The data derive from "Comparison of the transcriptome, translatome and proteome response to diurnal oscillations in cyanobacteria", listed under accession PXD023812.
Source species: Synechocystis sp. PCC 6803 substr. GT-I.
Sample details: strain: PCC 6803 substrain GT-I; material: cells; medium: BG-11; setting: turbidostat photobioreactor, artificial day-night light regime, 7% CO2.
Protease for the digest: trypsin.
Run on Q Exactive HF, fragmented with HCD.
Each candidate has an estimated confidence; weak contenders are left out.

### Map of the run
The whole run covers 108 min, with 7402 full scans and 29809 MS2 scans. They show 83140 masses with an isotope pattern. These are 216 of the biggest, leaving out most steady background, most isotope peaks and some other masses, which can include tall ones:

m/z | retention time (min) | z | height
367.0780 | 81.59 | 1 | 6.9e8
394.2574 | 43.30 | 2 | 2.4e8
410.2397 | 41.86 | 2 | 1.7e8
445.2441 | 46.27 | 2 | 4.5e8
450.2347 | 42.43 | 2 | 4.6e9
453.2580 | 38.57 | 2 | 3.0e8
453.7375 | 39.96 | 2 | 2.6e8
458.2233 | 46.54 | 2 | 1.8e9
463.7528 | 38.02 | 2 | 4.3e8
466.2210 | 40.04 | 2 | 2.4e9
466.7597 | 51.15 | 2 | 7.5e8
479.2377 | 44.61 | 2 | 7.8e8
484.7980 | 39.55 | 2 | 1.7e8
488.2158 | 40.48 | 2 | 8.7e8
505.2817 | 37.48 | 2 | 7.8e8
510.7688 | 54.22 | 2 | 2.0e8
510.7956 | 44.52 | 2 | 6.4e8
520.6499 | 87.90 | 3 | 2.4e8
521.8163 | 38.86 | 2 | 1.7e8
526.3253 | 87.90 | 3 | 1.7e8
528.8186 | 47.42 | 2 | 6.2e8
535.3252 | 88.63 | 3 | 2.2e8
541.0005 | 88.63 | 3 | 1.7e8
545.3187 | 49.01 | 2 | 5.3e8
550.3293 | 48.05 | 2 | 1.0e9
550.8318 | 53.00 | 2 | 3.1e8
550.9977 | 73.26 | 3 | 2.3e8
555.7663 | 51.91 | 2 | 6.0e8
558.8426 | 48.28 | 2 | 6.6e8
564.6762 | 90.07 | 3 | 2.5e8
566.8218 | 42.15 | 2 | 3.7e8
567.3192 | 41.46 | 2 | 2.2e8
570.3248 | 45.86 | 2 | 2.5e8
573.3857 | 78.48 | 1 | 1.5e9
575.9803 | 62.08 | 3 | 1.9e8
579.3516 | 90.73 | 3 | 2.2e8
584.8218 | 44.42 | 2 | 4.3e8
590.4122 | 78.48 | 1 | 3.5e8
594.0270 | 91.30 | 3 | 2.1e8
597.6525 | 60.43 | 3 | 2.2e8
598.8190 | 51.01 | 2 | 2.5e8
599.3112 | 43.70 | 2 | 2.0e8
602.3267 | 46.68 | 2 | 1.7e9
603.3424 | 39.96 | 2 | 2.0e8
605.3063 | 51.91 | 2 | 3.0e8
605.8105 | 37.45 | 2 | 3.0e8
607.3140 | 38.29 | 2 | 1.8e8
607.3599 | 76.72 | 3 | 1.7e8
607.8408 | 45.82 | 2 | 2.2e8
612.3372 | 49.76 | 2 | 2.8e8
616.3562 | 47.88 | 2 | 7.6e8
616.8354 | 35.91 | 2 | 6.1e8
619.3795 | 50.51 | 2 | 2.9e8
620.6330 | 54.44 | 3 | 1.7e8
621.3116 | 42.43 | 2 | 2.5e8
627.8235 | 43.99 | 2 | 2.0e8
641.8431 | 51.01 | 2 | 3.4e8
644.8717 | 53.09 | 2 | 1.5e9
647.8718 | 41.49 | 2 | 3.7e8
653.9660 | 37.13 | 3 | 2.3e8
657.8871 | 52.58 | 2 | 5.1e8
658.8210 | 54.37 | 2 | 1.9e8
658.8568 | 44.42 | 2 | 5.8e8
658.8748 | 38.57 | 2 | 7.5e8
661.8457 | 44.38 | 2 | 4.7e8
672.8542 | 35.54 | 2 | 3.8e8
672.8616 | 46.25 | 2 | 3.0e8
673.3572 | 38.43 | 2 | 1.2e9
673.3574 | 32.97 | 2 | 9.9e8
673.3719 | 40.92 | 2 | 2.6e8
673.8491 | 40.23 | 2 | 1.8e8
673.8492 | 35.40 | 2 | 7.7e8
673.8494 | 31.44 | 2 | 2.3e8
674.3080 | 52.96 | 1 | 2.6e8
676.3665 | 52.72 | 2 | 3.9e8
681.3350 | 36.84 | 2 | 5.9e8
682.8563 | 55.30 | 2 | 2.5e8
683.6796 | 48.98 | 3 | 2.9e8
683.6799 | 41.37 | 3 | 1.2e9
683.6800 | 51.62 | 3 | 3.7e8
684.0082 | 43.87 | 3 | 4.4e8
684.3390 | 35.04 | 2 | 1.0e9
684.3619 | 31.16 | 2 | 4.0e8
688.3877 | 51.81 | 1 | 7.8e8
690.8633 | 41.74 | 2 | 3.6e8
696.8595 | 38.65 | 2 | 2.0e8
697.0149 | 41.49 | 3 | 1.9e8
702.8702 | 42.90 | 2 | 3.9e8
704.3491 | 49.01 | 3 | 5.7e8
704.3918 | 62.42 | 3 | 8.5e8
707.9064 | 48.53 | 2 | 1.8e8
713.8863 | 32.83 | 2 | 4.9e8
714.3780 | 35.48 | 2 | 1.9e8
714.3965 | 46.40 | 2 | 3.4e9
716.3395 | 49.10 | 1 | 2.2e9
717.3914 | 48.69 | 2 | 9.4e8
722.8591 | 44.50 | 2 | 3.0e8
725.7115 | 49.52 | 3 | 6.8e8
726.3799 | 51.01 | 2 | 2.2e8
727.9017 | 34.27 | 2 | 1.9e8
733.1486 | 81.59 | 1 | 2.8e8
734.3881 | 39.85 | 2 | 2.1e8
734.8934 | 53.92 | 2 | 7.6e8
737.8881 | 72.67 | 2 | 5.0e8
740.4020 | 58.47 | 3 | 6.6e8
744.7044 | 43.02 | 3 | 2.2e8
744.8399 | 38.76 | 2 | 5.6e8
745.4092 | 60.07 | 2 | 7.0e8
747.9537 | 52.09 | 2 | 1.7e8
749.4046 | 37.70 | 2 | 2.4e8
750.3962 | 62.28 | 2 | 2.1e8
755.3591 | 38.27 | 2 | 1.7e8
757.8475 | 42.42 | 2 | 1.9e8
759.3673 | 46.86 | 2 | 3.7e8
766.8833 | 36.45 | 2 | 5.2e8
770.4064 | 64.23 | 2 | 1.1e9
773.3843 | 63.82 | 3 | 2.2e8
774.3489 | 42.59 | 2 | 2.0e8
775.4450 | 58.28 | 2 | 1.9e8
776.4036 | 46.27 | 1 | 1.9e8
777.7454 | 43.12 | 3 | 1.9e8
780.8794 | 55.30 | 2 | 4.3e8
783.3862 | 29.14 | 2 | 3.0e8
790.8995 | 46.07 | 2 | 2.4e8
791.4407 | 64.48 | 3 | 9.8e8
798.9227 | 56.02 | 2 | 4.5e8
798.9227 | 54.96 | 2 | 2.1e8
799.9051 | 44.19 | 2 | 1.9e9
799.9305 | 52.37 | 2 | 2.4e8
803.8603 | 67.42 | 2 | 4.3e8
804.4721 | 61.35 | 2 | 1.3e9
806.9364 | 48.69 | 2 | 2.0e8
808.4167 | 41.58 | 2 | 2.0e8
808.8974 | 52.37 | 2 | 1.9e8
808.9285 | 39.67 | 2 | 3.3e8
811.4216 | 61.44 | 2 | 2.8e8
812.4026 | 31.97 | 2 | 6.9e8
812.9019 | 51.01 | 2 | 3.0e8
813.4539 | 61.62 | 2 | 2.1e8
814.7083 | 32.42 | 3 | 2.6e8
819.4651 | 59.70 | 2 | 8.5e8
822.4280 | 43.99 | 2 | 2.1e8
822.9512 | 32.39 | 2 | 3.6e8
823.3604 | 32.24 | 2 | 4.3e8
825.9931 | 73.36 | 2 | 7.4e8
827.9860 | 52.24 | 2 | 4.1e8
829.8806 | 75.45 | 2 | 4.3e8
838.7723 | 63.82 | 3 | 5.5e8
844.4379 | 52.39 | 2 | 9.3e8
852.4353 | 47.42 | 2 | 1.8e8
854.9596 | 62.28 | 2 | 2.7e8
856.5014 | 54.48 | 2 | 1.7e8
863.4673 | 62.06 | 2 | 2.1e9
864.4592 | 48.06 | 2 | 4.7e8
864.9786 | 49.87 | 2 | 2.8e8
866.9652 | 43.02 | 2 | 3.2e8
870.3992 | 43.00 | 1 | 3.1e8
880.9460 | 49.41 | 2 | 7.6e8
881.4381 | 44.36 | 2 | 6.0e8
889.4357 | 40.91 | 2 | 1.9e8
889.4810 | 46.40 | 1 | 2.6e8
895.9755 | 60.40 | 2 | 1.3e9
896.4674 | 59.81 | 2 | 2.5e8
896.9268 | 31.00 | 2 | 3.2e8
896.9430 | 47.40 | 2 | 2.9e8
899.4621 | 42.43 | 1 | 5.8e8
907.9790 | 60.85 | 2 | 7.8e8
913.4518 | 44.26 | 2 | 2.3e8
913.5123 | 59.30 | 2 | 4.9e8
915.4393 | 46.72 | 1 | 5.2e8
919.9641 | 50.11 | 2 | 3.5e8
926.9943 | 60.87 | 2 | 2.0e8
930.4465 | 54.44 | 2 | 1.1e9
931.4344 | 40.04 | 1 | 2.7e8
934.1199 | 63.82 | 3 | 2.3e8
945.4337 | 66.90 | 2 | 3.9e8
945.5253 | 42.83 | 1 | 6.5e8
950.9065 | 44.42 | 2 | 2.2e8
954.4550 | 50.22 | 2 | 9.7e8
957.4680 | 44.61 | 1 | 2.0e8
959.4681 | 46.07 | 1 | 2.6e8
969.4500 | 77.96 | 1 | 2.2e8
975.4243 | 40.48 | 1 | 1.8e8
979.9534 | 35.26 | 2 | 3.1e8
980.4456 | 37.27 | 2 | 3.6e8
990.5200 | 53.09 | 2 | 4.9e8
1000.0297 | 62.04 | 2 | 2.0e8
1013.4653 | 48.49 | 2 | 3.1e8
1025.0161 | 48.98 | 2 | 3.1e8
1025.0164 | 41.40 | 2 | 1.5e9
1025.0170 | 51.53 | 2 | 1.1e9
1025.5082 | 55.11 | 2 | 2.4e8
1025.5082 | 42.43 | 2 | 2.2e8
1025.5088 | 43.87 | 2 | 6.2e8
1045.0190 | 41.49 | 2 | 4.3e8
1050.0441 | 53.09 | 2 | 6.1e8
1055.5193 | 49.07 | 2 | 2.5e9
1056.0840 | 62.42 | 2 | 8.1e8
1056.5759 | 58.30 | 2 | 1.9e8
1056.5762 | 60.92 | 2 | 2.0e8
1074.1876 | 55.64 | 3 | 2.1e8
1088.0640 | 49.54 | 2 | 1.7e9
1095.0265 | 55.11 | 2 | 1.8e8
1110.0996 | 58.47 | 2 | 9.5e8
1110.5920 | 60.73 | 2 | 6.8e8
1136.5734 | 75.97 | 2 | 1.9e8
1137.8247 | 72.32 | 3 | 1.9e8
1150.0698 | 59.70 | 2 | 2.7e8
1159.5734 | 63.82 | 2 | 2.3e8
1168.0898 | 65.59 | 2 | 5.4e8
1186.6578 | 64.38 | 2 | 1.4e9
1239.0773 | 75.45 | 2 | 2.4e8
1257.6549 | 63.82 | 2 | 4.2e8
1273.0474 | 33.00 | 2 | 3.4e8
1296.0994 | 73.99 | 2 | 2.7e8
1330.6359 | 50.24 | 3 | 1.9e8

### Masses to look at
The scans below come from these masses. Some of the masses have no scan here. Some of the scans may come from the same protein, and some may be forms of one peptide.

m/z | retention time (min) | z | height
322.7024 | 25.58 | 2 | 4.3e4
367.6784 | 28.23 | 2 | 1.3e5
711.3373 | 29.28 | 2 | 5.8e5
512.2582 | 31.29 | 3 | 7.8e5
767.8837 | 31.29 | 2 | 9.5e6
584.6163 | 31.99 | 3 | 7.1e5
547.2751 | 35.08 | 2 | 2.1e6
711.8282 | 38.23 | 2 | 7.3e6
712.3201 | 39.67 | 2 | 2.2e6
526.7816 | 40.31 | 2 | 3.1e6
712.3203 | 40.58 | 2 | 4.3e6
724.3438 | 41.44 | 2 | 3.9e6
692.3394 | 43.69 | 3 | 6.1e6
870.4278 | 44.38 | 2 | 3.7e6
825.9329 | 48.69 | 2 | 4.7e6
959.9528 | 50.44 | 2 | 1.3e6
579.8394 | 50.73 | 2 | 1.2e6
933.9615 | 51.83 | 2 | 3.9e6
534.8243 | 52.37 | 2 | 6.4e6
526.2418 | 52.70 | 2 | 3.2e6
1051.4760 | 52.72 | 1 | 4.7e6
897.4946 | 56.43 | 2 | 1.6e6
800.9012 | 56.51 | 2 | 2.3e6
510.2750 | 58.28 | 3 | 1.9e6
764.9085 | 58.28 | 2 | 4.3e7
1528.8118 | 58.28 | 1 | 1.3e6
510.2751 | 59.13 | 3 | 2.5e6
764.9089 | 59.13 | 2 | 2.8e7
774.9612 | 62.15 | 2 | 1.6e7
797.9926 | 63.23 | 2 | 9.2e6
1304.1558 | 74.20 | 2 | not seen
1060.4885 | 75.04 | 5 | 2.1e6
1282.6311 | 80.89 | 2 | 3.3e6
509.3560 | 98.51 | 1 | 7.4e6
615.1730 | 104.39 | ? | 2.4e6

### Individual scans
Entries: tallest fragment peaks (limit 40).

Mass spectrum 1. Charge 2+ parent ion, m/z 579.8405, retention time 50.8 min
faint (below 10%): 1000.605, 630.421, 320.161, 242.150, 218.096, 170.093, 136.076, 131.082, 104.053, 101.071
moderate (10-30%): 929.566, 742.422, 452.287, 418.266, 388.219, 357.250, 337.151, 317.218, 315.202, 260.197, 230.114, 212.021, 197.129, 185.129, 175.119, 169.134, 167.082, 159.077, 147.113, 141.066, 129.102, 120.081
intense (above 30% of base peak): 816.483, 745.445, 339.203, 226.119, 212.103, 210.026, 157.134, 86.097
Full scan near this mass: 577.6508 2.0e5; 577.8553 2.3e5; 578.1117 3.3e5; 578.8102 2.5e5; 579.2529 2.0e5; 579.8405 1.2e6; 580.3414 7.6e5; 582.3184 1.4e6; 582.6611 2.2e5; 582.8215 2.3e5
Candidate: GTAIADLVTGLK
Assignment confidence: 99%
Fragment ions: y1 = 147.11, y2 = 260.20, y3 = 317.22, y4 = 418.27, y6 = 630.42, y7 = 745.45, y8 = 816.48, y9 = 929.57, y10 = 1000.61, b2 = 159.08, b3 = 230.11, y1-H2O = 129.10, b2-H2O = 141.07, b3-H2O = 212.10, a2 = 131.08, int AI-CO = 157.13, int AI = 185.13, imm L/I = 86.10

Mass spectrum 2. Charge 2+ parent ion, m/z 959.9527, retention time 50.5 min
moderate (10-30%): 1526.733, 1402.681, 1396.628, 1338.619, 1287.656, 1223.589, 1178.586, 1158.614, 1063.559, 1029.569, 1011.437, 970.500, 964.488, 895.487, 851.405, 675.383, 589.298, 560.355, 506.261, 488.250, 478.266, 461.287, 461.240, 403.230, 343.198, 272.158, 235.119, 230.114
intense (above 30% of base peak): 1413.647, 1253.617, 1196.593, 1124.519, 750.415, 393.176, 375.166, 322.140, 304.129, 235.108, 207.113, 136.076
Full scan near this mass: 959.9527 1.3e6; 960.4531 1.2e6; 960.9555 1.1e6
Candidate: YASALC(cam)GPEGYPHLIVDG
Assignment confidence: 90%
Fragment ions: y7 = 750.42, y9 = 970.50, y11 = 1196.59, y12 = 1253.62, y13 = 1413.65, y14 = 1526.73, b2 = 235.11, b3 = 322.14, b4 = 393.18, b5 = 506.26, y11-H2O = 1178.59, b3-H2O = 304.13, b4-H2O = 375.17, b5-H2O = 488.25, a2 = 207.11, a5 = 478.27, int ASA = 230.11, int PH = 235.12, int SAL = 272.16, int ASAL = 343.20, int PHLI = 461.29, int PHLIV = 560.36, int PHLIVD = 675.38, imm Y = 136.08

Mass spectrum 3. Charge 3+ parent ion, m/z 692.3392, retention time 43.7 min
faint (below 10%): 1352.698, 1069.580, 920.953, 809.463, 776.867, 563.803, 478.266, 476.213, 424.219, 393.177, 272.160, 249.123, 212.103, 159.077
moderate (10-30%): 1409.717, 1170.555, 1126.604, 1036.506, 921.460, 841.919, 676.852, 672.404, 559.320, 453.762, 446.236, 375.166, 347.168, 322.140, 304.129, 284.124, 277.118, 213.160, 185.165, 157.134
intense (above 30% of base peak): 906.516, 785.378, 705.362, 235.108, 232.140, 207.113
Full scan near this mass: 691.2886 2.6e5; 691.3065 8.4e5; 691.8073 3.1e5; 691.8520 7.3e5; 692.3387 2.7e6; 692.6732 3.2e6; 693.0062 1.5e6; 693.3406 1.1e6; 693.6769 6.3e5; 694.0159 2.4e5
Compared with scan 2, this peptide measures about 156.10 Da heavier. Shared peaks include that scan's b2, b3 and b4. Moved by the same mass: scan 2's y7 to 906.52 (y8 here), y9 to 1126.60 (y10 here), y11 to 1352.70 (y12 here), y12 to 1409.72 (y13 here).
Candidate: YASALC(cam)GPEGYPHLIVDGR
Assignment confidence: 99%
Fragment ions: y2 = 232.14, y3 = 347.17, y4 = 446.24, y5 = 559.32, y6 = 672.40, y7 = 809.46, y8 = 906.52, y8(2+) = 453.76, y9 = 1069.58, y10 = 1126.60, y10(2+) = 563.80, y12 = 1352.70, y12(2+) = 676.85, y13 = 1409.72, y13(2+) = 705.36, y14(2+) = 785.38, y15(2+) = 841.92, y17(2+) = 920.95, b2 = 235.11, b3 = 322.14, b4 = 393.18, y14-NH3(2+) = 776.87, b3-H2O = 304.13, b4-H2O = 375.17, a2 = 207.11, int AS = 159.08, int IV-CO = 185.17, int IV = 213.16, int SAL = 272.16, int GPE = 284.12, y17(2+) M+1 = 921.46

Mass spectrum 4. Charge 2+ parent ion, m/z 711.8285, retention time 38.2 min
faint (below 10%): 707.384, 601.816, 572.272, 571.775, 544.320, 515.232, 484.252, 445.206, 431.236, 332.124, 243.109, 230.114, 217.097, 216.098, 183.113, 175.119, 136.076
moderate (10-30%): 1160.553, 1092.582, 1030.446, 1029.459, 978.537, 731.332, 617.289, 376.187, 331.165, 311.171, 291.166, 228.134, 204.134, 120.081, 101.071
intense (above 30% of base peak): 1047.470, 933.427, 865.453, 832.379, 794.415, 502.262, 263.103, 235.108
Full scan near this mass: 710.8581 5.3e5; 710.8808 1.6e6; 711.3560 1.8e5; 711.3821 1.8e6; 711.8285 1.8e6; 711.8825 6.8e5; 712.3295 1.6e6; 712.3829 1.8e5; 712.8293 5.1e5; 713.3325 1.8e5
Candidate: N(deam)FLNTTNDPNSGK
Assignment confidence: 95%
Fragment ions: y2 = 204.13, y3 = 291.17, y5 = 502.26, y6 = 617.29, y7 = 731.33, y8 = 832.38, y9 = 933.43, y10 = 1047.47, y11 = 1160.55, b2 = 263.10, b3 = 376.19, y5-H2O = 484.25, y10-H2O = 1029.46, y10-NH3 = 1030.45, y10-H2O(2+) = 515.23, y11-H2O(2+) = 571.78, y11-NH3(2+) = 572.27, a2 = 235.11, int NT = 216.10, int LN = 228.13, imm F = 120.08

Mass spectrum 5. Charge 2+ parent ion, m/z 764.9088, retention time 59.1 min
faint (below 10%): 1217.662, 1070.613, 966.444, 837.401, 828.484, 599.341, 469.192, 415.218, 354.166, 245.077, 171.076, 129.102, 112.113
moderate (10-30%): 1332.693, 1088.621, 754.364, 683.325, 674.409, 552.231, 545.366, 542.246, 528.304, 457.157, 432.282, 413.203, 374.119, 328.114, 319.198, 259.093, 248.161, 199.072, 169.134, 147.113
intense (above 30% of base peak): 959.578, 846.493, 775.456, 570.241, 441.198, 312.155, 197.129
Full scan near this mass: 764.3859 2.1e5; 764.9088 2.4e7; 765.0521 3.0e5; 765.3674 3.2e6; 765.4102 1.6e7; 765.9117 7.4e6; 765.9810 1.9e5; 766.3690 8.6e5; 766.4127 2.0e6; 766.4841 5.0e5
Candidate: (+26)-LGDEELATEILATK
Assignment confidence: 90%
Fragment ions: y1 = 147.11, y2 = 248.16, y3 = 319.20, y4 = 432.28, y5 = 545.37, y6 = 674.41, y7 = 775.46, y8 = 846.49, y9 = 959.58, y10 = 1088.62, y11 = 1217.66, y12 = 1332.69, b2 = 197.13, b3 = 312.16, b4 = 441.20, b5 = 570.24, b6 = 683.33, b7 = 754.36, y1-H2O = 129.10, y8-H2O = 828.48, y10-H2O = 1070.61, b5-H2O = 552.23, b8-H2O = 837.40, b9-H2O = 966.44, a1 = 112.11, a2 = 169.13, a4 = 413.20, a5 = 542.25, int DE = 245.08, int EE = 259.09, int DEE = 374.12, int ELAT = 415.22

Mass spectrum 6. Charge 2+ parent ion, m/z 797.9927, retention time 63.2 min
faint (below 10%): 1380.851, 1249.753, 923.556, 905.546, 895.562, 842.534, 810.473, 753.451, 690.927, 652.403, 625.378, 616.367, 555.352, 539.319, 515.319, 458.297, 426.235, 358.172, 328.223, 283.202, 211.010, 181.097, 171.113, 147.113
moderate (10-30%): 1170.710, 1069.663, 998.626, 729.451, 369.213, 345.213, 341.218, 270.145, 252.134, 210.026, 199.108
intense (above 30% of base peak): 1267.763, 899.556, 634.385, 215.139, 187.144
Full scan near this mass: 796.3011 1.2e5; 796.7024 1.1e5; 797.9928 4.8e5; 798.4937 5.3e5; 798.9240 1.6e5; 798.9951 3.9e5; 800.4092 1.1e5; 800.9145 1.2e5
Candidate: TLIPTAVGILTGLPTK
Assignment confidence: 99%
Fragment ions: y1 = 147.11, y3 = 345.21, y4 = 458.30, y5 = 515.32, y6 = 616.37, y7 = 729.45, y8 = 842.53, y9 = 899.56, y10 = 998.63, y11 = 1069.66, y12 = 1170.71, y13 = 1267.76, y13(2+) = 634.39, y14 = 1380.85, y14(2+) = 690.93, b2 = 215.14, b3 = 328.22, b8 = 753.45, y13-H2O = 1249.75, y13-H2O(2+) = 625.38, a2 = 187.14, int AV = 171.11, int PT-H2O = 181.10, int PT = 199.11, int PTA-H2O = 252.13, int PTA = 270.15, int AVGI = 341.22, int PTAV = 369.21, int PTAVG = 426.24, int PTAVGI = 539.32

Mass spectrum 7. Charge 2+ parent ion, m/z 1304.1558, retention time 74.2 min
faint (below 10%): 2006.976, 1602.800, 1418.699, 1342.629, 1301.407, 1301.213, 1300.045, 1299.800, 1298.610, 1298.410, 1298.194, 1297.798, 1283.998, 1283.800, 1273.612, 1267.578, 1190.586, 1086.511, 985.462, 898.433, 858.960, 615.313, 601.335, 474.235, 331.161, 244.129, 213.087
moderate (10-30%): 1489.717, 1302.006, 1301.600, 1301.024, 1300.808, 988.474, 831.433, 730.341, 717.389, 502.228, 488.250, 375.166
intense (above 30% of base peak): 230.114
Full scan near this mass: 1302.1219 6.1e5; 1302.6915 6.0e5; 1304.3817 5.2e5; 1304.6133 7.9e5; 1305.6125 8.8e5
Candidate: (+26)-QGYLITSSELADLMDINPSAVTSR
Assignment confidence: 40%
Fragment ions: y7 = 717.39, y8 = 831.43, y11 = 1190.59, y13 = 1418.70, y19 = 2006.98, b3 = 375.17, b4 = 488.25, b5 = 601.34

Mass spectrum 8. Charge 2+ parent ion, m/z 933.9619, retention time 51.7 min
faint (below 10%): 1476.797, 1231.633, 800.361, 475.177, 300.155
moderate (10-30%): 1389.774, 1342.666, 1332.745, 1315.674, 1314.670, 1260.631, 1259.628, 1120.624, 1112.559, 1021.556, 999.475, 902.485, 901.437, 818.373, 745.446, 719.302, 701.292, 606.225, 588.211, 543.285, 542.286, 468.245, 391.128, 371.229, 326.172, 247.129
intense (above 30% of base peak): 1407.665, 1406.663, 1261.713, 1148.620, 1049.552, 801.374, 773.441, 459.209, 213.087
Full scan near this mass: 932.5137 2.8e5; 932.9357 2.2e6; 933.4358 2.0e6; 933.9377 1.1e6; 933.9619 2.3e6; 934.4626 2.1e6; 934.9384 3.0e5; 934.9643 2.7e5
Candidate: MGSDSGALVFEPSTVT(fo)IK
Assignment confidence: 15%
Lower-ranked matches: MGSDSGALVFEPS(fo)TVTIK (prob. 15%); MGSDSGALVFEPST(fo)VTIK (prob. 10%)
The fragments leave the site open.
Fragment ions, assuming the first: y7 = 773.44, y8 = 902.49, y9 = 1049.55, y10 = 1148.62, y11 = 1261.71, y12 = 1332.75, y13 = 1389.77, y14 = 1476.80, b4 = 391.13, b7 = 606.23, b8 = 719.30, b9 = 818.37, y3-H2O = 371.23, b7-H2O = 588.21, b8-H2O = 701.29, b9-H2O = 800.36

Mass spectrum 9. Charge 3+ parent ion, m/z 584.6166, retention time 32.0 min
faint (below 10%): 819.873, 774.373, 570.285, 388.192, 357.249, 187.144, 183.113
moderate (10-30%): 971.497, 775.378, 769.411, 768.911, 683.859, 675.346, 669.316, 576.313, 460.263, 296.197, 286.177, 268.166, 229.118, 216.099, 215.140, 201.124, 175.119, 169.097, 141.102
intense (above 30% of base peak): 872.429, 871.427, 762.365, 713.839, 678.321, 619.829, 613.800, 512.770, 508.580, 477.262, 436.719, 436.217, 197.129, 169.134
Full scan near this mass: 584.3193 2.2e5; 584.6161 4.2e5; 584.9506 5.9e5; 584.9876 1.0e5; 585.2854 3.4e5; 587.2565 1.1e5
Candidate: IDPAESDAYFQSRPR
Assignment confidence: 99%
Fragment ions: y1 = 175.12, y8(2+) = 512.77, y9(2+) = 570.29, y10(2+) = 613.80, y11(2+) = 678.32, y12(2+) = 713.84, y13(2+) = 762.37, y13(3+) = 508.58, y14(2+) = 819.87, b2 = 229.12, y11-H2O(2+) = 669.32, a2 = 201.12

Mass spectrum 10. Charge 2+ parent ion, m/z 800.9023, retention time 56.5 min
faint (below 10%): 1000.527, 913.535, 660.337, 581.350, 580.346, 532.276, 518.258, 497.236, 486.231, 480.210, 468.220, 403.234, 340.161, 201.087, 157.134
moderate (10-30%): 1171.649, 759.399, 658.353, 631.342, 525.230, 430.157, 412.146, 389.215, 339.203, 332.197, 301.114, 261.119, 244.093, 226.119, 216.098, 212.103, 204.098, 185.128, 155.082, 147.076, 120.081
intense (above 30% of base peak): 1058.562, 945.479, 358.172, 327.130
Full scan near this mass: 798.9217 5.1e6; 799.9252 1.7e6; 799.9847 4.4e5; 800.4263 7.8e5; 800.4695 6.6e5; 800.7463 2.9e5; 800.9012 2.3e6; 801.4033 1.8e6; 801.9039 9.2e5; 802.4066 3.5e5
Candidate: EGNQ(deam)ILWQLERVD
Assignment confidence: 65%
Lower-ranked matches: EGN(deam)QILWQLERVD (prob. 30%)
The fragments leave the site open.
Fragment ions, assuming the first: y3 = 389.22, y4 = 518.26, y5 = 631.34, y6 = 759.40, y7 = 945.48, y8 = 1058.56, y9 = 1171.65, b3 = 301.11, b4 = 430.16, b4-H2O = 412.15, b5-H2O = 525.23

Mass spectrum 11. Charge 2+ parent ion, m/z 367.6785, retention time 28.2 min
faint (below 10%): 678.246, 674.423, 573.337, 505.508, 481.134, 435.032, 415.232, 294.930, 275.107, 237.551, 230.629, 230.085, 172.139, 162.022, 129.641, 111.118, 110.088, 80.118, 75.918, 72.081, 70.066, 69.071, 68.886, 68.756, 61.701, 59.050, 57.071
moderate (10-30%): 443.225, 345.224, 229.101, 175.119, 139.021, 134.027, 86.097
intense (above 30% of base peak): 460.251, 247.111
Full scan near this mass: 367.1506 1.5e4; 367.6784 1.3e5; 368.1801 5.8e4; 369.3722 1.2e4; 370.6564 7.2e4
Candidate: unidentified

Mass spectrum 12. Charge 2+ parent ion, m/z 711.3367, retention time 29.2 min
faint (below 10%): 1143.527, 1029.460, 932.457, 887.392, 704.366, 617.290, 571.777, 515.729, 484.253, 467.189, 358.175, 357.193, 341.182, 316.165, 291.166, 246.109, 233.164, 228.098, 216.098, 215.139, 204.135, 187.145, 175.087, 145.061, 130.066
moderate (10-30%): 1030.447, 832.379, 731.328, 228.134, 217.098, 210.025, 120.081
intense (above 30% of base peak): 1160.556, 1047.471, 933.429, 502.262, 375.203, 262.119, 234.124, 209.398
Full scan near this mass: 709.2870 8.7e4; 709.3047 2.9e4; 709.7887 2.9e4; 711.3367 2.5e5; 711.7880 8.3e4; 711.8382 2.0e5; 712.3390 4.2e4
Compared with scan 4, the neutral mass is about 0.98 Da lighter. Recurring here: scan 4's y3, y5, y6, y7, y8, y9, y10 and y11. Moved by the same mass: scan 4's b2 to 262.12, b3 to 375.20.
Candidate: NFLNTTNDPNSGK
Assignment confidence: 99%
Fragment ions: y2 = 204.14, y3 = 291.17, y5 = 502.26, y6 = 617.29, y7 = 731.33, y8 = 832.38, y9 = 933.43, y10 = 1047.47, y11 = 1160.56, b2 = 262.12, b3 = 375.20, y5-H2O = 484.25, y10-H2O = 1029.46, y10-NH3 = 1030.45, y10-NH3(2+) = 515.73, y11-NH3 = 1143.53, y11-H2O(2+) = 571.78, b3-H2O = 357.19, b3-NH3 = 358.18, a2 = 234.12, int SG = 145.06, int NT = 216.10, int LN = 228.13, imm F = 120.08

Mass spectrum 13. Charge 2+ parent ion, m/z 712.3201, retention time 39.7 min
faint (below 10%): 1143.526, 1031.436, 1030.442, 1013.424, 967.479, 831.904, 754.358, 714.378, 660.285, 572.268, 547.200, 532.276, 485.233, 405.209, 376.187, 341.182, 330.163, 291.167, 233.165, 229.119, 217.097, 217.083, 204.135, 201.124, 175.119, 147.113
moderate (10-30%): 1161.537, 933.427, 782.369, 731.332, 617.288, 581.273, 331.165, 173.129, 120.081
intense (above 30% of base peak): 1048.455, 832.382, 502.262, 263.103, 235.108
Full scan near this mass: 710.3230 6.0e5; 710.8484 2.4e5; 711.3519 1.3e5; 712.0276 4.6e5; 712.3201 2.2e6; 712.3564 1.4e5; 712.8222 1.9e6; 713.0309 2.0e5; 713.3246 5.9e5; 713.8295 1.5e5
Compared with scan 4, the neutral mass is about 0.98 Da heavier. Shared peaks include scan 4's b3, y2, y3, y5, y6, y7, y8 and y9. Shifted by that mass: scan 4's y10 to 1048.46, y11 to 1161.54.
Candidate: N(deam)FLN(deam)TTNDPNSGK
Assignment confidence: 95%
Fragment ions: y1 = 147.11, y2 = 204.14, y3 = 291.17, y4 = 405.21, y5 = 502.26, y6 = 617.29, y7 = 731.33, y8 = 832.38, y9 = 933.43, y10 = 1048.46, y11 = 1161.54, y11(2+) = 581.27, b2 = 263.10, b3 = 376.19, y5-NH3 = 485.23, y10-H2O = 1030.44, y10-NH3 = 1031.44, y11-H2O = 1143.53, y11-H2O(2+) = 572.27, a2 = 235.11, int LN(deam)-CO = 201.12, int N(deam)T = 217.08, int LN(deam) = 229.12, int LN(deam)T = 330.16, imm F = 120.08

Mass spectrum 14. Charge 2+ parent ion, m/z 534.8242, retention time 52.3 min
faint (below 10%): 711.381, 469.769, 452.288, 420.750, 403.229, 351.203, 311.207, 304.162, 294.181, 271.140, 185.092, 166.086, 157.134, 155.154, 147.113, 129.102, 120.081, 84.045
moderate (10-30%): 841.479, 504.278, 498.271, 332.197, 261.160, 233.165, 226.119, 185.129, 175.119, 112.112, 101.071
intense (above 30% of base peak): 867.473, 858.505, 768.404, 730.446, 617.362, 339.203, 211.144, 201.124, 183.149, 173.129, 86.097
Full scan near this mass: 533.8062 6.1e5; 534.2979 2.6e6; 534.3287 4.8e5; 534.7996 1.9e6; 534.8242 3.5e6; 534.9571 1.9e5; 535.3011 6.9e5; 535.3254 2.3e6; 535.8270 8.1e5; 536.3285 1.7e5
Candidate: (+26)-LAQLLTVER
Assignment confidence: 85%
Fragment ions: y1 = 175.12, y2 = 304.16, y3 = 403.23, y4 = 504.28, y5 = 617.36, y6 = 730.45, y7 = 858.51, b2 = 211.14, b3 = 339.20, b4 = 452.29, y7-NH3 = 841.48, y7-H2O(2+) = 420.75, a1 = 112.11, a2 = 183.15, a3 = 311.21, int TV-CO = 173.13, int TV = 201.12, imm E-H2O = 84.05, imm L/I = 86.10, imm Q = 101.07

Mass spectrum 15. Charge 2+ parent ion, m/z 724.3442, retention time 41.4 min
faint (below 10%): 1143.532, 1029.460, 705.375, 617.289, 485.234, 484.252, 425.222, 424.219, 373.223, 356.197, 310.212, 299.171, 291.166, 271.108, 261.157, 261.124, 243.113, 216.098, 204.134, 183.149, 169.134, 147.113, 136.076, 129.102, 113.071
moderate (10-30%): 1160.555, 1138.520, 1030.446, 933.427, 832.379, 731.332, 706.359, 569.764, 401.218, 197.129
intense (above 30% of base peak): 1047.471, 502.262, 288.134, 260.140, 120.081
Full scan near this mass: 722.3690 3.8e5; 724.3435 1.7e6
Against scan 12, this peptide measures about 26.02 Da heavier. Recurring here: scan 12's y3, y5, y6, y7, y8, y9, y10 and y11. Shifted by that mass: scan 12's b2 to 288.13, b3 to 401.22.
Candidate: (+26)-NFLNTTNDPNSGK
Assignment confidence: 85%
Fragment ions: y1 = 147.11, y2 = 204.13, y3 = 291.17, y5 = 502.26, y6 = 617.29, y7 = 731.33, y8 = 832.38, y9 = 933.43, y10 = 1047.47, y11 = 1160.56, b2 = 288.13, b3 = 401.22, y1-H2O = 129.10, y5-H2O = 484.25, y5-NH3 = 485.23, y10-H2O = 1029.46, y10-NH3 = 1030.45, y11-NH3 = 1143.53, b2-NH3 = 271.11, a1 = 113.07, a2 = 260.14, a3 = 373.22, int NT = 216.10, imm F = 120.08

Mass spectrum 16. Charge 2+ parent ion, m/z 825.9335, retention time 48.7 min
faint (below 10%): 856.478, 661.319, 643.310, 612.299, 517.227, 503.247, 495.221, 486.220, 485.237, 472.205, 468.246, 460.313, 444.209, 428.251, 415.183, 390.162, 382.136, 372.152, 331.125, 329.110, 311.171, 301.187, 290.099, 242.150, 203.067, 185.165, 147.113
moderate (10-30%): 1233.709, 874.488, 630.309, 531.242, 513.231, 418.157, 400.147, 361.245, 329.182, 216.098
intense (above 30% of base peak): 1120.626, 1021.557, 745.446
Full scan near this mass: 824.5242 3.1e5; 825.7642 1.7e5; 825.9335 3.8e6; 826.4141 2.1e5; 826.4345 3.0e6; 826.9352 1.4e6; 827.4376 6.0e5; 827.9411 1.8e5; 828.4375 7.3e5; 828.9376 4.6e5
Candidate: SDSGALVFEPSTVTIK
Assignment confidence: 99%
Fragment ions: y1 = 147.11, y3 = 361.25, y4 = 460.31, y7 = 745.45, y8 = 874.49, y9 = 1021.56, y10 = 1120.63, y11 = 1233.71, b2 = 203.07, b3 = 290.10, b5 = 418.16, b6 = 531.24, b7 = 630.31, y8-H2O = 856.48, b4-H2O = 329.11, b5-H2O = 400.15, b6-H2O = 513.23, b7-H2O = 612.30, a5 = 390.16, a6 = 503.25, int SGA = 216.10, int GAL = 242.15, int SGAL = 329.18, int DSGA = 331.13, int EPST = 415.18

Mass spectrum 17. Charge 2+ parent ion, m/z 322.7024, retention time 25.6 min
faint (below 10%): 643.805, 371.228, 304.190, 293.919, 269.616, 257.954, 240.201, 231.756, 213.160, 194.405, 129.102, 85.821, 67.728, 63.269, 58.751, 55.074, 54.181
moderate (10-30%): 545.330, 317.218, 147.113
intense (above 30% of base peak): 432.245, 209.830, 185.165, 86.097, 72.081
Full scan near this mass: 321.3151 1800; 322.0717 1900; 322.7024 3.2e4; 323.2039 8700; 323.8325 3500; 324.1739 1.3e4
Candidate: no confident match

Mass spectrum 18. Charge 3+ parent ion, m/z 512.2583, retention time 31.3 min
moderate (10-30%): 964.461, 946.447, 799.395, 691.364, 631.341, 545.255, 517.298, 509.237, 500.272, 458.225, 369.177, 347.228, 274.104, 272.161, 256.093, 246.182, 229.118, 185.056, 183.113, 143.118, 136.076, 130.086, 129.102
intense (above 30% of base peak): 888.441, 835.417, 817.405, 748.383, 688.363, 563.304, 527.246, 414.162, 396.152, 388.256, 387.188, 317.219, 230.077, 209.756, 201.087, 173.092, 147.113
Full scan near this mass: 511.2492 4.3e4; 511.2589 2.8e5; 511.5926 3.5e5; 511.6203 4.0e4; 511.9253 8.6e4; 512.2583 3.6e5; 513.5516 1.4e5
Candidate: LDSALAESGQSESLK
Assignment confidence: 99%
Fragment ions: y1 = 147.11, y3 = 347.23, y5 = 563.30, y6 = 691.36, y7 = 748.38, y8 = 835.42, y9 = 964.46, b2 = 229.12, b4 = 387.19, b5 = 500.27, y1-H2O = 129.10, y1-NH3 = 130.09, y8-H2O = 817.41, y9-H2O = 946.45, b4-H2O = 369.18, int DSA-H2O = 256.09, int SAL = 272.16, int DSA = 274.10

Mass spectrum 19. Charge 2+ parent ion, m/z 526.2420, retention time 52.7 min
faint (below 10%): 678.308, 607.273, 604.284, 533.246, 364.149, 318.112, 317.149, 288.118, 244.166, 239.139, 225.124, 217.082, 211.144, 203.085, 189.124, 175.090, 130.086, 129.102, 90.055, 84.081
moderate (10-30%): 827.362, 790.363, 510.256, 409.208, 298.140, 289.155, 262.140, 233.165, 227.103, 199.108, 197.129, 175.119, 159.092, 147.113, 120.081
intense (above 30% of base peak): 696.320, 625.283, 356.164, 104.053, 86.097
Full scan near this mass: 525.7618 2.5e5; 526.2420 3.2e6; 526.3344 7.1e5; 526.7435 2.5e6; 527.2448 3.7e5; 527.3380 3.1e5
Candidate: (pyro)-QLMADTFDK
Assignment confidence: 99%
Fragment ions: y1 = 147.11, y2 = 262.14, y3 = 409.21, y4 = 510.26, y5 = 625.28, y6 = 696.32, y7 = 827.36, b2 = 225.12, b3 = 356.16, y1-H2O = 129.10, y1-NH3 = 130.09, y5-H2O = 607.27, y6-H2O = 678.31, a2 = 197.13, int MA-CO = 175.09, int MA = 203.09, int DT = 217.08, int ADT = 288.12, int MAD = 318.11, int DTF = 364.15, imm K-NH3 = 84.08, imm L/I = 86.10, imm M = 104.05, imm F = 120.08

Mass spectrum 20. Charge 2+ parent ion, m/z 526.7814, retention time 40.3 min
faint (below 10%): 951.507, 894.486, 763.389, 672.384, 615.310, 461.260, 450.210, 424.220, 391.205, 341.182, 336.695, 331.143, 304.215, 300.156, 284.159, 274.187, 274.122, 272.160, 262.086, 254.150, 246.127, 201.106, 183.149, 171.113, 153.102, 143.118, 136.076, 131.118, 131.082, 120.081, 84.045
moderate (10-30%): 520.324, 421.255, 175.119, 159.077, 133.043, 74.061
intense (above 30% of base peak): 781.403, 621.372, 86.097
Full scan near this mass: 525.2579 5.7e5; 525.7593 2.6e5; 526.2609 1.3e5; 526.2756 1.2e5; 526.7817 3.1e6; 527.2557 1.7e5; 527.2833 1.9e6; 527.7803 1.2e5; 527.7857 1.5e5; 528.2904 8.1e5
Candidate: TGLC(cam)TVFVR
Assignment confidence: 99%
Fragment ions: y1 = 175.12, y2 = 274.19, y3 = 421.26, y4 = 520.32, y5 = 621.37, y6 = 781.40, y6(2+) = 391.21, y7 = 894.49, y8 = 951.51, b2 = 159.08, b3 = 272.16, y6-H2O = 763.39, b3-H2O = 254.15, a1 = 74.06, a2 = 131.08, int GL-CO = 143.12, int GL = 171.11, int LC(cam)-CO = 246.13, int C(cam)T = 262.09, int LC(cam) = 274.12, int GLC(cam) = 331.14, imm L/I = 86.10, imm F = 120.08, imm C(cam) = 133.04

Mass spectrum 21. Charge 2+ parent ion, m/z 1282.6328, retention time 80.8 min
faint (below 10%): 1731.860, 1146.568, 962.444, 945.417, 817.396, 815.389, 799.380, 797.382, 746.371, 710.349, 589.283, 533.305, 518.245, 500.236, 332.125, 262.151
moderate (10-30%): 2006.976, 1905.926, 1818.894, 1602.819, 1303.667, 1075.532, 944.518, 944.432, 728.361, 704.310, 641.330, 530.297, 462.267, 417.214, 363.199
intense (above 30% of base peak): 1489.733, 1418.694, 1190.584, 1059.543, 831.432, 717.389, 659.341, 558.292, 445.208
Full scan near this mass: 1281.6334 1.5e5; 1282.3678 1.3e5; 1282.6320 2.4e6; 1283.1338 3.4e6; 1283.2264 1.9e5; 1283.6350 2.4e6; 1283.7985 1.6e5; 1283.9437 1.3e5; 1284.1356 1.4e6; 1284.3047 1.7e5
Candidate: (pyro)-QGYLITSSELADLMDINPSAVTSR
Assignment confidence: 99%
Fragment ions: y2 = 262.15, y3 = 363.20, y4 = 462.27, y5 = 533.31, y7 = 717.39, y8 = 831.43, y9 = 944.52, y10 = 1059.54, y11 = 1190.58, y12 = 1303.67, y13 = 1418.69, y14 = 1489.73, y15 = 1602.82, y16 = 1731.86, y17 = 1818.89, y18 = 1905.93, y19 = 2006.98, b3 = 332.13, b4 = 445.21, b5 = 558.29, b6 = 659.34, b7 = 746.37, b9 = 962.44, b10 = 1075.53, b11 = 1146.57, b6-H2O = 641.33, b7-H2O = 728.36, b8-H2O = 815.39, b9-H2O = 944.43, b9-NH3 = 945.42, a4 = 417.21, a5 = 530.30

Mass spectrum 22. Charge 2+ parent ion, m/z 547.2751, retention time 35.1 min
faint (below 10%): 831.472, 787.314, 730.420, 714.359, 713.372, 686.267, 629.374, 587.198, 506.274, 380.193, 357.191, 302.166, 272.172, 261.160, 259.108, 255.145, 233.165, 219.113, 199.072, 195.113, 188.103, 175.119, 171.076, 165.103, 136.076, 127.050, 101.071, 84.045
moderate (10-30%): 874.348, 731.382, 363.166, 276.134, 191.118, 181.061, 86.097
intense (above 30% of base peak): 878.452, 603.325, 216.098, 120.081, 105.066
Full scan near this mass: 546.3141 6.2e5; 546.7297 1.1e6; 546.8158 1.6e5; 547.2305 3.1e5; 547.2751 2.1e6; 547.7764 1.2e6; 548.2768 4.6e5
Candidate: SQFQPSFPR
Assignment confidence: 99%
Fragment ions: y1 = 175.12, y2 = 272.17, y4 = 506.27, y5 = 603.33, y5(2+) = 302.17, y6 = 731.38, y7 = 878.45, b2 = 216.10, b3 = 363.17, y2-NH3 = 255.15, y6-H2O = 713.37, y6-NH3 = 714.36, y6-H2O(2+) = 357.19, b2-NH3 = 199.07, a2 = 188.10, int QF = 276.13, imm Q-NH3 = 84.05, imm Q = 101.07, imm F = 120.08

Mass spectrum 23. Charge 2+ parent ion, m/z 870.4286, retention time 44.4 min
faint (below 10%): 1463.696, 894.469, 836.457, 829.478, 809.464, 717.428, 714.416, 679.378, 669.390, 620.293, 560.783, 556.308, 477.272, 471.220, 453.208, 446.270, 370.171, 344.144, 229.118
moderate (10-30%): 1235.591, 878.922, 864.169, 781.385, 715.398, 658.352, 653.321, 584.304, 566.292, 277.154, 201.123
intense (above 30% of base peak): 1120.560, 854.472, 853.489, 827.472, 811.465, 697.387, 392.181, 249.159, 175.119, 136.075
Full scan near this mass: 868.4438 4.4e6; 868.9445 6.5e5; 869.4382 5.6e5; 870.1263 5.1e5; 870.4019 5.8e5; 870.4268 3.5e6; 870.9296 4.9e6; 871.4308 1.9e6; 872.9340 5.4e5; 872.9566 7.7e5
Candidate: YIDIDPEIQSYQQK
Assignment confidence: 99%
Fragment ions: y4 = 566.29, y5 = 653.32, y6 = 781.39, y7 = 894.47, y9 = 1120.56, y9(2+) = 560.78, y10 = 1235.59, y12 = 1463.70, b2 = 277.15, b3 = 392.18, b5 = 620.29, a2 = 249.16, int DID = 344.14, imm Y = 136.08

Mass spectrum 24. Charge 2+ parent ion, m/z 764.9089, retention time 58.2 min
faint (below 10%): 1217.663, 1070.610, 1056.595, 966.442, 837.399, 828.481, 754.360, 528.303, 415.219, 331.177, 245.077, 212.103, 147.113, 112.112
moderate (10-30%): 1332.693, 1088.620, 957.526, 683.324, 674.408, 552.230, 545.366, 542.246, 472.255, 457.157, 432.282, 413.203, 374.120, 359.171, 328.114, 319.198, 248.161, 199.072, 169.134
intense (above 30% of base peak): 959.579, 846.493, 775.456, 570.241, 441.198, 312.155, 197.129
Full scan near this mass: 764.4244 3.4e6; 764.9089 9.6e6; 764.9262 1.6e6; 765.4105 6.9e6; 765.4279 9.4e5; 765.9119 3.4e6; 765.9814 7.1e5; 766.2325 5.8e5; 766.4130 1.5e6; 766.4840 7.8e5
The same precursor as scan 5. Shared peaks include scan 5's y5, y6, y7, y8, y9, y10, y11 and y12.
Candidate: (+26)-LGDEELATEILATK
Assignment confidence: 90%
Fragment ions: y1 = 147.11, y2 = 248.16, y3 = 319.20, y4 = 432.28, y5 = 545.37, y6 = 674.41, y7 = 775.46, y8 = 846.49, y9 = 959.58, y10 = 1088.62, y11 = 1217.66, y12 = 1332.69, b2 = 197.13, b3 = 312.16, b4 = 441.20, b5 = 570.24, b6 = 683.32, b7 = 754.36, y8-H2O = 828.48, y10-H2O = 1070.61, b5-H2O = 552.23, b8-H2O = 837.40, b9-H2O = 966.44, a1 = 112.11, a2 = 169.13, a4 = 413.20, a5 = 542.25, int DE = 245.08, int DEE = 374.12, int ELAT = 415.22

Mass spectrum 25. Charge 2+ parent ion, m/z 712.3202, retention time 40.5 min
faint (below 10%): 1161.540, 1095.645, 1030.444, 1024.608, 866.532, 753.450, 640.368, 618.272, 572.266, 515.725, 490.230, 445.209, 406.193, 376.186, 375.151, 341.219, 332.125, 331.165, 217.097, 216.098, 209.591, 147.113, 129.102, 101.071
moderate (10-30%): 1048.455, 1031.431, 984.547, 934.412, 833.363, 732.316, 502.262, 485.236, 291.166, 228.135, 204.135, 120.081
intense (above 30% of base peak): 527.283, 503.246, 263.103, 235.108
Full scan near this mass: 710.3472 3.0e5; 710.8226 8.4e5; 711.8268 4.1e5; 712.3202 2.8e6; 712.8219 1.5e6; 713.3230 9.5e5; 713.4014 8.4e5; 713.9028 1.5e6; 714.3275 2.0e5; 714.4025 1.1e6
Same precursor as scan 13. A modification may sit on another residue here, which would move the fragments between the two sites. Recurring here: that scan's b2, b3, y1, y2, y3, y10 and y11.
Candidate: N(deam)FLNTTNDPN(deam)SGK
Assignment confidence: 98%
Fragment ions: y1 = 147.11, y2 = 204.14, y3 = 291.17, y4 = 406.19, y5 = 503.25, y6 = 618.27, y7 = 732.32, y8 = 833.36, y9 = 934.41, y10 = 1048.46, y11 = 1161.54, b2 = 263.10, b3 = 376.19, b4 = 490.23, y1-H2O = 129.10, y5-H2O = 485.24, y10-H2O = 1030.44, y10-NH3 = 1031.43, y10-H2O(2+) = 515.73, y11-H2O(2+) = 572.27, a2 = 235.11, int NT = 216.10, int LN = 228.14, imm F = 120.08

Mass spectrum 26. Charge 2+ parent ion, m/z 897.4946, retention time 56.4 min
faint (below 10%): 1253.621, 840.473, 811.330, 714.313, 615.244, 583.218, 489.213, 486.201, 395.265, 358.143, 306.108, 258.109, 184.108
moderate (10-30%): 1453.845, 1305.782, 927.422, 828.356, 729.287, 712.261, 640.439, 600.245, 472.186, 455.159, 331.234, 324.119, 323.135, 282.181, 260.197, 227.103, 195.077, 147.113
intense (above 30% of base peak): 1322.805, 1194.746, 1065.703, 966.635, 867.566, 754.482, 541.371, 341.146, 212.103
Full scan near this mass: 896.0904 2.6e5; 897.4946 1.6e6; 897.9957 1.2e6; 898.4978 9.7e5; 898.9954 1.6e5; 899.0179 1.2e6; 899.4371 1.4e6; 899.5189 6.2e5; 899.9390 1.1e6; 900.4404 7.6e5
Candidate: NPEMQEVVINVPLAIK
Assignment confidence: 99%
Fragment ions: y1 = 147.11, y2 = 260.20, y3 = 331.23, y5 = 541.37, y6 = 640.44, y7 = 754.48, y8 = 867.57, y9 = 966.64, y10 = 1065.70, y11 = 1194.75, y12 = 1322.81, y13 = 1453.85, y15(2+) = 840.47, b2 = 212.10, b3 = 341.15, b4 = 472.19, b5 = 600.25, b6 = 729.29, b7 = 828.36, b8 = 927.42, b11 = 1253.62, y12-NH3 = 1305.78, b2-NH3 = 195.08, b3-H2O = 323.14, b3-NH3 = 324.12, b4-NH3 = 455.16, b5-NH3 = 583.22, b6-NH3 = 712.26, b7-NH3 = 811.33, a2 = 184.11, int PE = 227.10, int QE = 258.11, int PLA = 282.18, int PEM = 358.14, int PLAI = 395.27, int PEMQ = 486.20, int PEMQE = 615.24, int PEMQEV = 714.31

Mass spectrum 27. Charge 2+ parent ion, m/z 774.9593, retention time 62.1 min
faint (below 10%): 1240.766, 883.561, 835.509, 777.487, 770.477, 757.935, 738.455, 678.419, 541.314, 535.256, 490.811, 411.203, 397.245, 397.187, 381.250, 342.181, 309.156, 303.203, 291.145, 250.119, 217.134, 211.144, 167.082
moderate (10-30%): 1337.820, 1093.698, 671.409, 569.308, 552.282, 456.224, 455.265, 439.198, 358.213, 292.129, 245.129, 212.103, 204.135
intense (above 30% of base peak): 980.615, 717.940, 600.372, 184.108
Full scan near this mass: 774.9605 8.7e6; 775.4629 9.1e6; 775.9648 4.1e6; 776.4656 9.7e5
Candidate: NPPFLPLVAPSLVGK
Assignment confidence: 99%
Fragment ions: y2 = 204.14, y3 = 303.20, y6 = 600.37, y7 = 671.41, y8 = 770.48, y9 = 883.56, y10 = 980.62, y10(2+) = 490.81, y11 = 1093.70, y12 = 1240.77, y13 = 1337.82, y14(2+) = 717.94, b2 = 212.10, b3 = 309.16, b4 = 456.22, b5 = 569.31, b3-H2O = 291.15, b3-NH3 = 292.13, b4-NH3 = 439.20, b5-NH3 = 552.28, a2 = 184.11, a5 = 541.31, int LP = 211.14, int PF-CO = 217.13, int PF = 245.13, int PPF = 342.18, int PFL = 358.21, int PLVA = 381.25, int PSLV = 397.25, int PPFL = 455.27

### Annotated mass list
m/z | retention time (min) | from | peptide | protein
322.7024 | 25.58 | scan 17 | not assigned | -
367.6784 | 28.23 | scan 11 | not assigned | -
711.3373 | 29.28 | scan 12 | NFLNTTNDPNSGK | psaF
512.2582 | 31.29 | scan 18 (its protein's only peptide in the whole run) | LDSALAESGQSESLK | Slr7024 protein (Q6ZEH4) (rests on one peptide)
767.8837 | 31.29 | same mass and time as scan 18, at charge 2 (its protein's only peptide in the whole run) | LDSALAESGQSESLK | Slr7024 protein (Q6ZEH4) (rests on one peptide)
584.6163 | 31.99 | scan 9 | IDPAESDAYFQSRPR | pdxH
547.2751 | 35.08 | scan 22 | SQFQPSFPR | Slr7012 protein (Q6ZEI6)
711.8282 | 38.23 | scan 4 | N(deam)FLNTTNDPNSGK | psaF
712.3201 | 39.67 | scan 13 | N(deam)FLN(deam)TTNDPNSGK | psaF
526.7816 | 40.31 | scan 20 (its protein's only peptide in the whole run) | TGLC(cam)TVFVR | sll1880 (rests on one peptide)
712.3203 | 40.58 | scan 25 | N(deam)FLNTTNDPN(deam)SGK | psaF
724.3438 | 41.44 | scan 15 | (+26)-NFLNTTNDPNSGK | psaF
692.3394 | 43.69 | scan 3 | YASALC(cam)GPEGYPHLIVDGR | psaF
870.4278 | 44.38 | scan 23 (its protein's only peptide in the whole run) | YIDIDPEIQSYQQK | Sll0441 protein (P74688) (rests on one peptide)
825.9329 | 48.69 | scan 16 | SDSGALVFEPSTVTIK | petE
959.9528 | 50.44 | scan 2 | YASALC(cam)GPEGYPHLIVDG | psaF
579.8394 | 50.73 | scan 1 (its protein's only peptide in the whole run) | GTAIADLVTGLK | sll1879 (rests on one peptide)
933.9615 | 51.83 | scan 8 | MGSDSGALVFEPSTVT(fo)IK (only a guess) | petE, if the peptide is right
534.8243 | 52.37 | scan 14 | (+26)-LAQLLTVER | rpmC
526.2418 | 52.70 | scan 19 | (pyro)-QLMADTFDK | gad
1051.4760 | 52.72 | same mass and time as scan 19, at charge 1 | (pyro)-QLMADTFDK | gad
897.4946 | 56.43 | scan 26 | NPEMQEVVINVPLAIK | psaF
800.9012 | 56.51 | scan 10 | EGNQ(deam)ILWQLERVD (site uncertain) | Ssl1918 protein (P73031)
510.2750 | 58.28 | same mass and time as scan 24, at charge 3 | (+26)-LGDEELATEILATK | rpmC
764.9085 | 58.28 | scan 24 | (+26)-LGDEELATEILATK | rpmC
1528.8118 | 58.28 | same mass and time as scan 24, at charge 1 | (+26)-LGDEELATEILATK | rpmC
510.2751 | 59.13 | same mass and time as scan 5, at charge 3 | (+26)-LGDEELATEILATK | rpmC
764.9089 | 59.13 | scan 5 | (+26)-LGDEELATEILATK | rpmC
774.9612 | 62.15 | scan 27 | NPPFLPLVAPSLVGK | glnH/glnP
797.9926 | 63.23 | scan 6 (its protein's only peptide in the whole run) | TLIPTAVGILTGLPTK | Slr0592 protein (P74735) (rests on one peptide)
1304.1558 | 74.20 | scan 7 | (+26)-QGYLITSSELADLMDINPSAVTSR (only a guess) | Ssl1918 protein (P73031), if the peptide is right
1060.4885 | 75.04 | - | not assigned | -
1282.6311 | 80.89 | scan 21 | (pyro)-QGYLITSSELADLMDINPSAVTSR | Ssl1918 protein (P73031)
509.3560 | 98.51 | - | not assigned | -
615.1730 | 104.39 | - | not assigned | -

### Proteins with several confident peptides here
- Scans 2, 3, 4, 12, 13, 15, 25 and 26: 4 peptides of Photosystem I reaction center subunit III (psaF, P29256). These scans cover residues 44-56, 62-80 and 117-132 of its 165 residues.
- Scans 5, 14 and 24: 2 peptides of Large ribosomal subunit protein uL29 (rpmC, P73312). These scans cover residues 12-25 and 53-61 of its 73 residues.
- Scans 10 and 21: 2 peptides of Ssl1918 protein (ssl1918, P73031). These scans cover residues 45-68 and 85-97 of its 97 residues. Scan 7 may belong here too.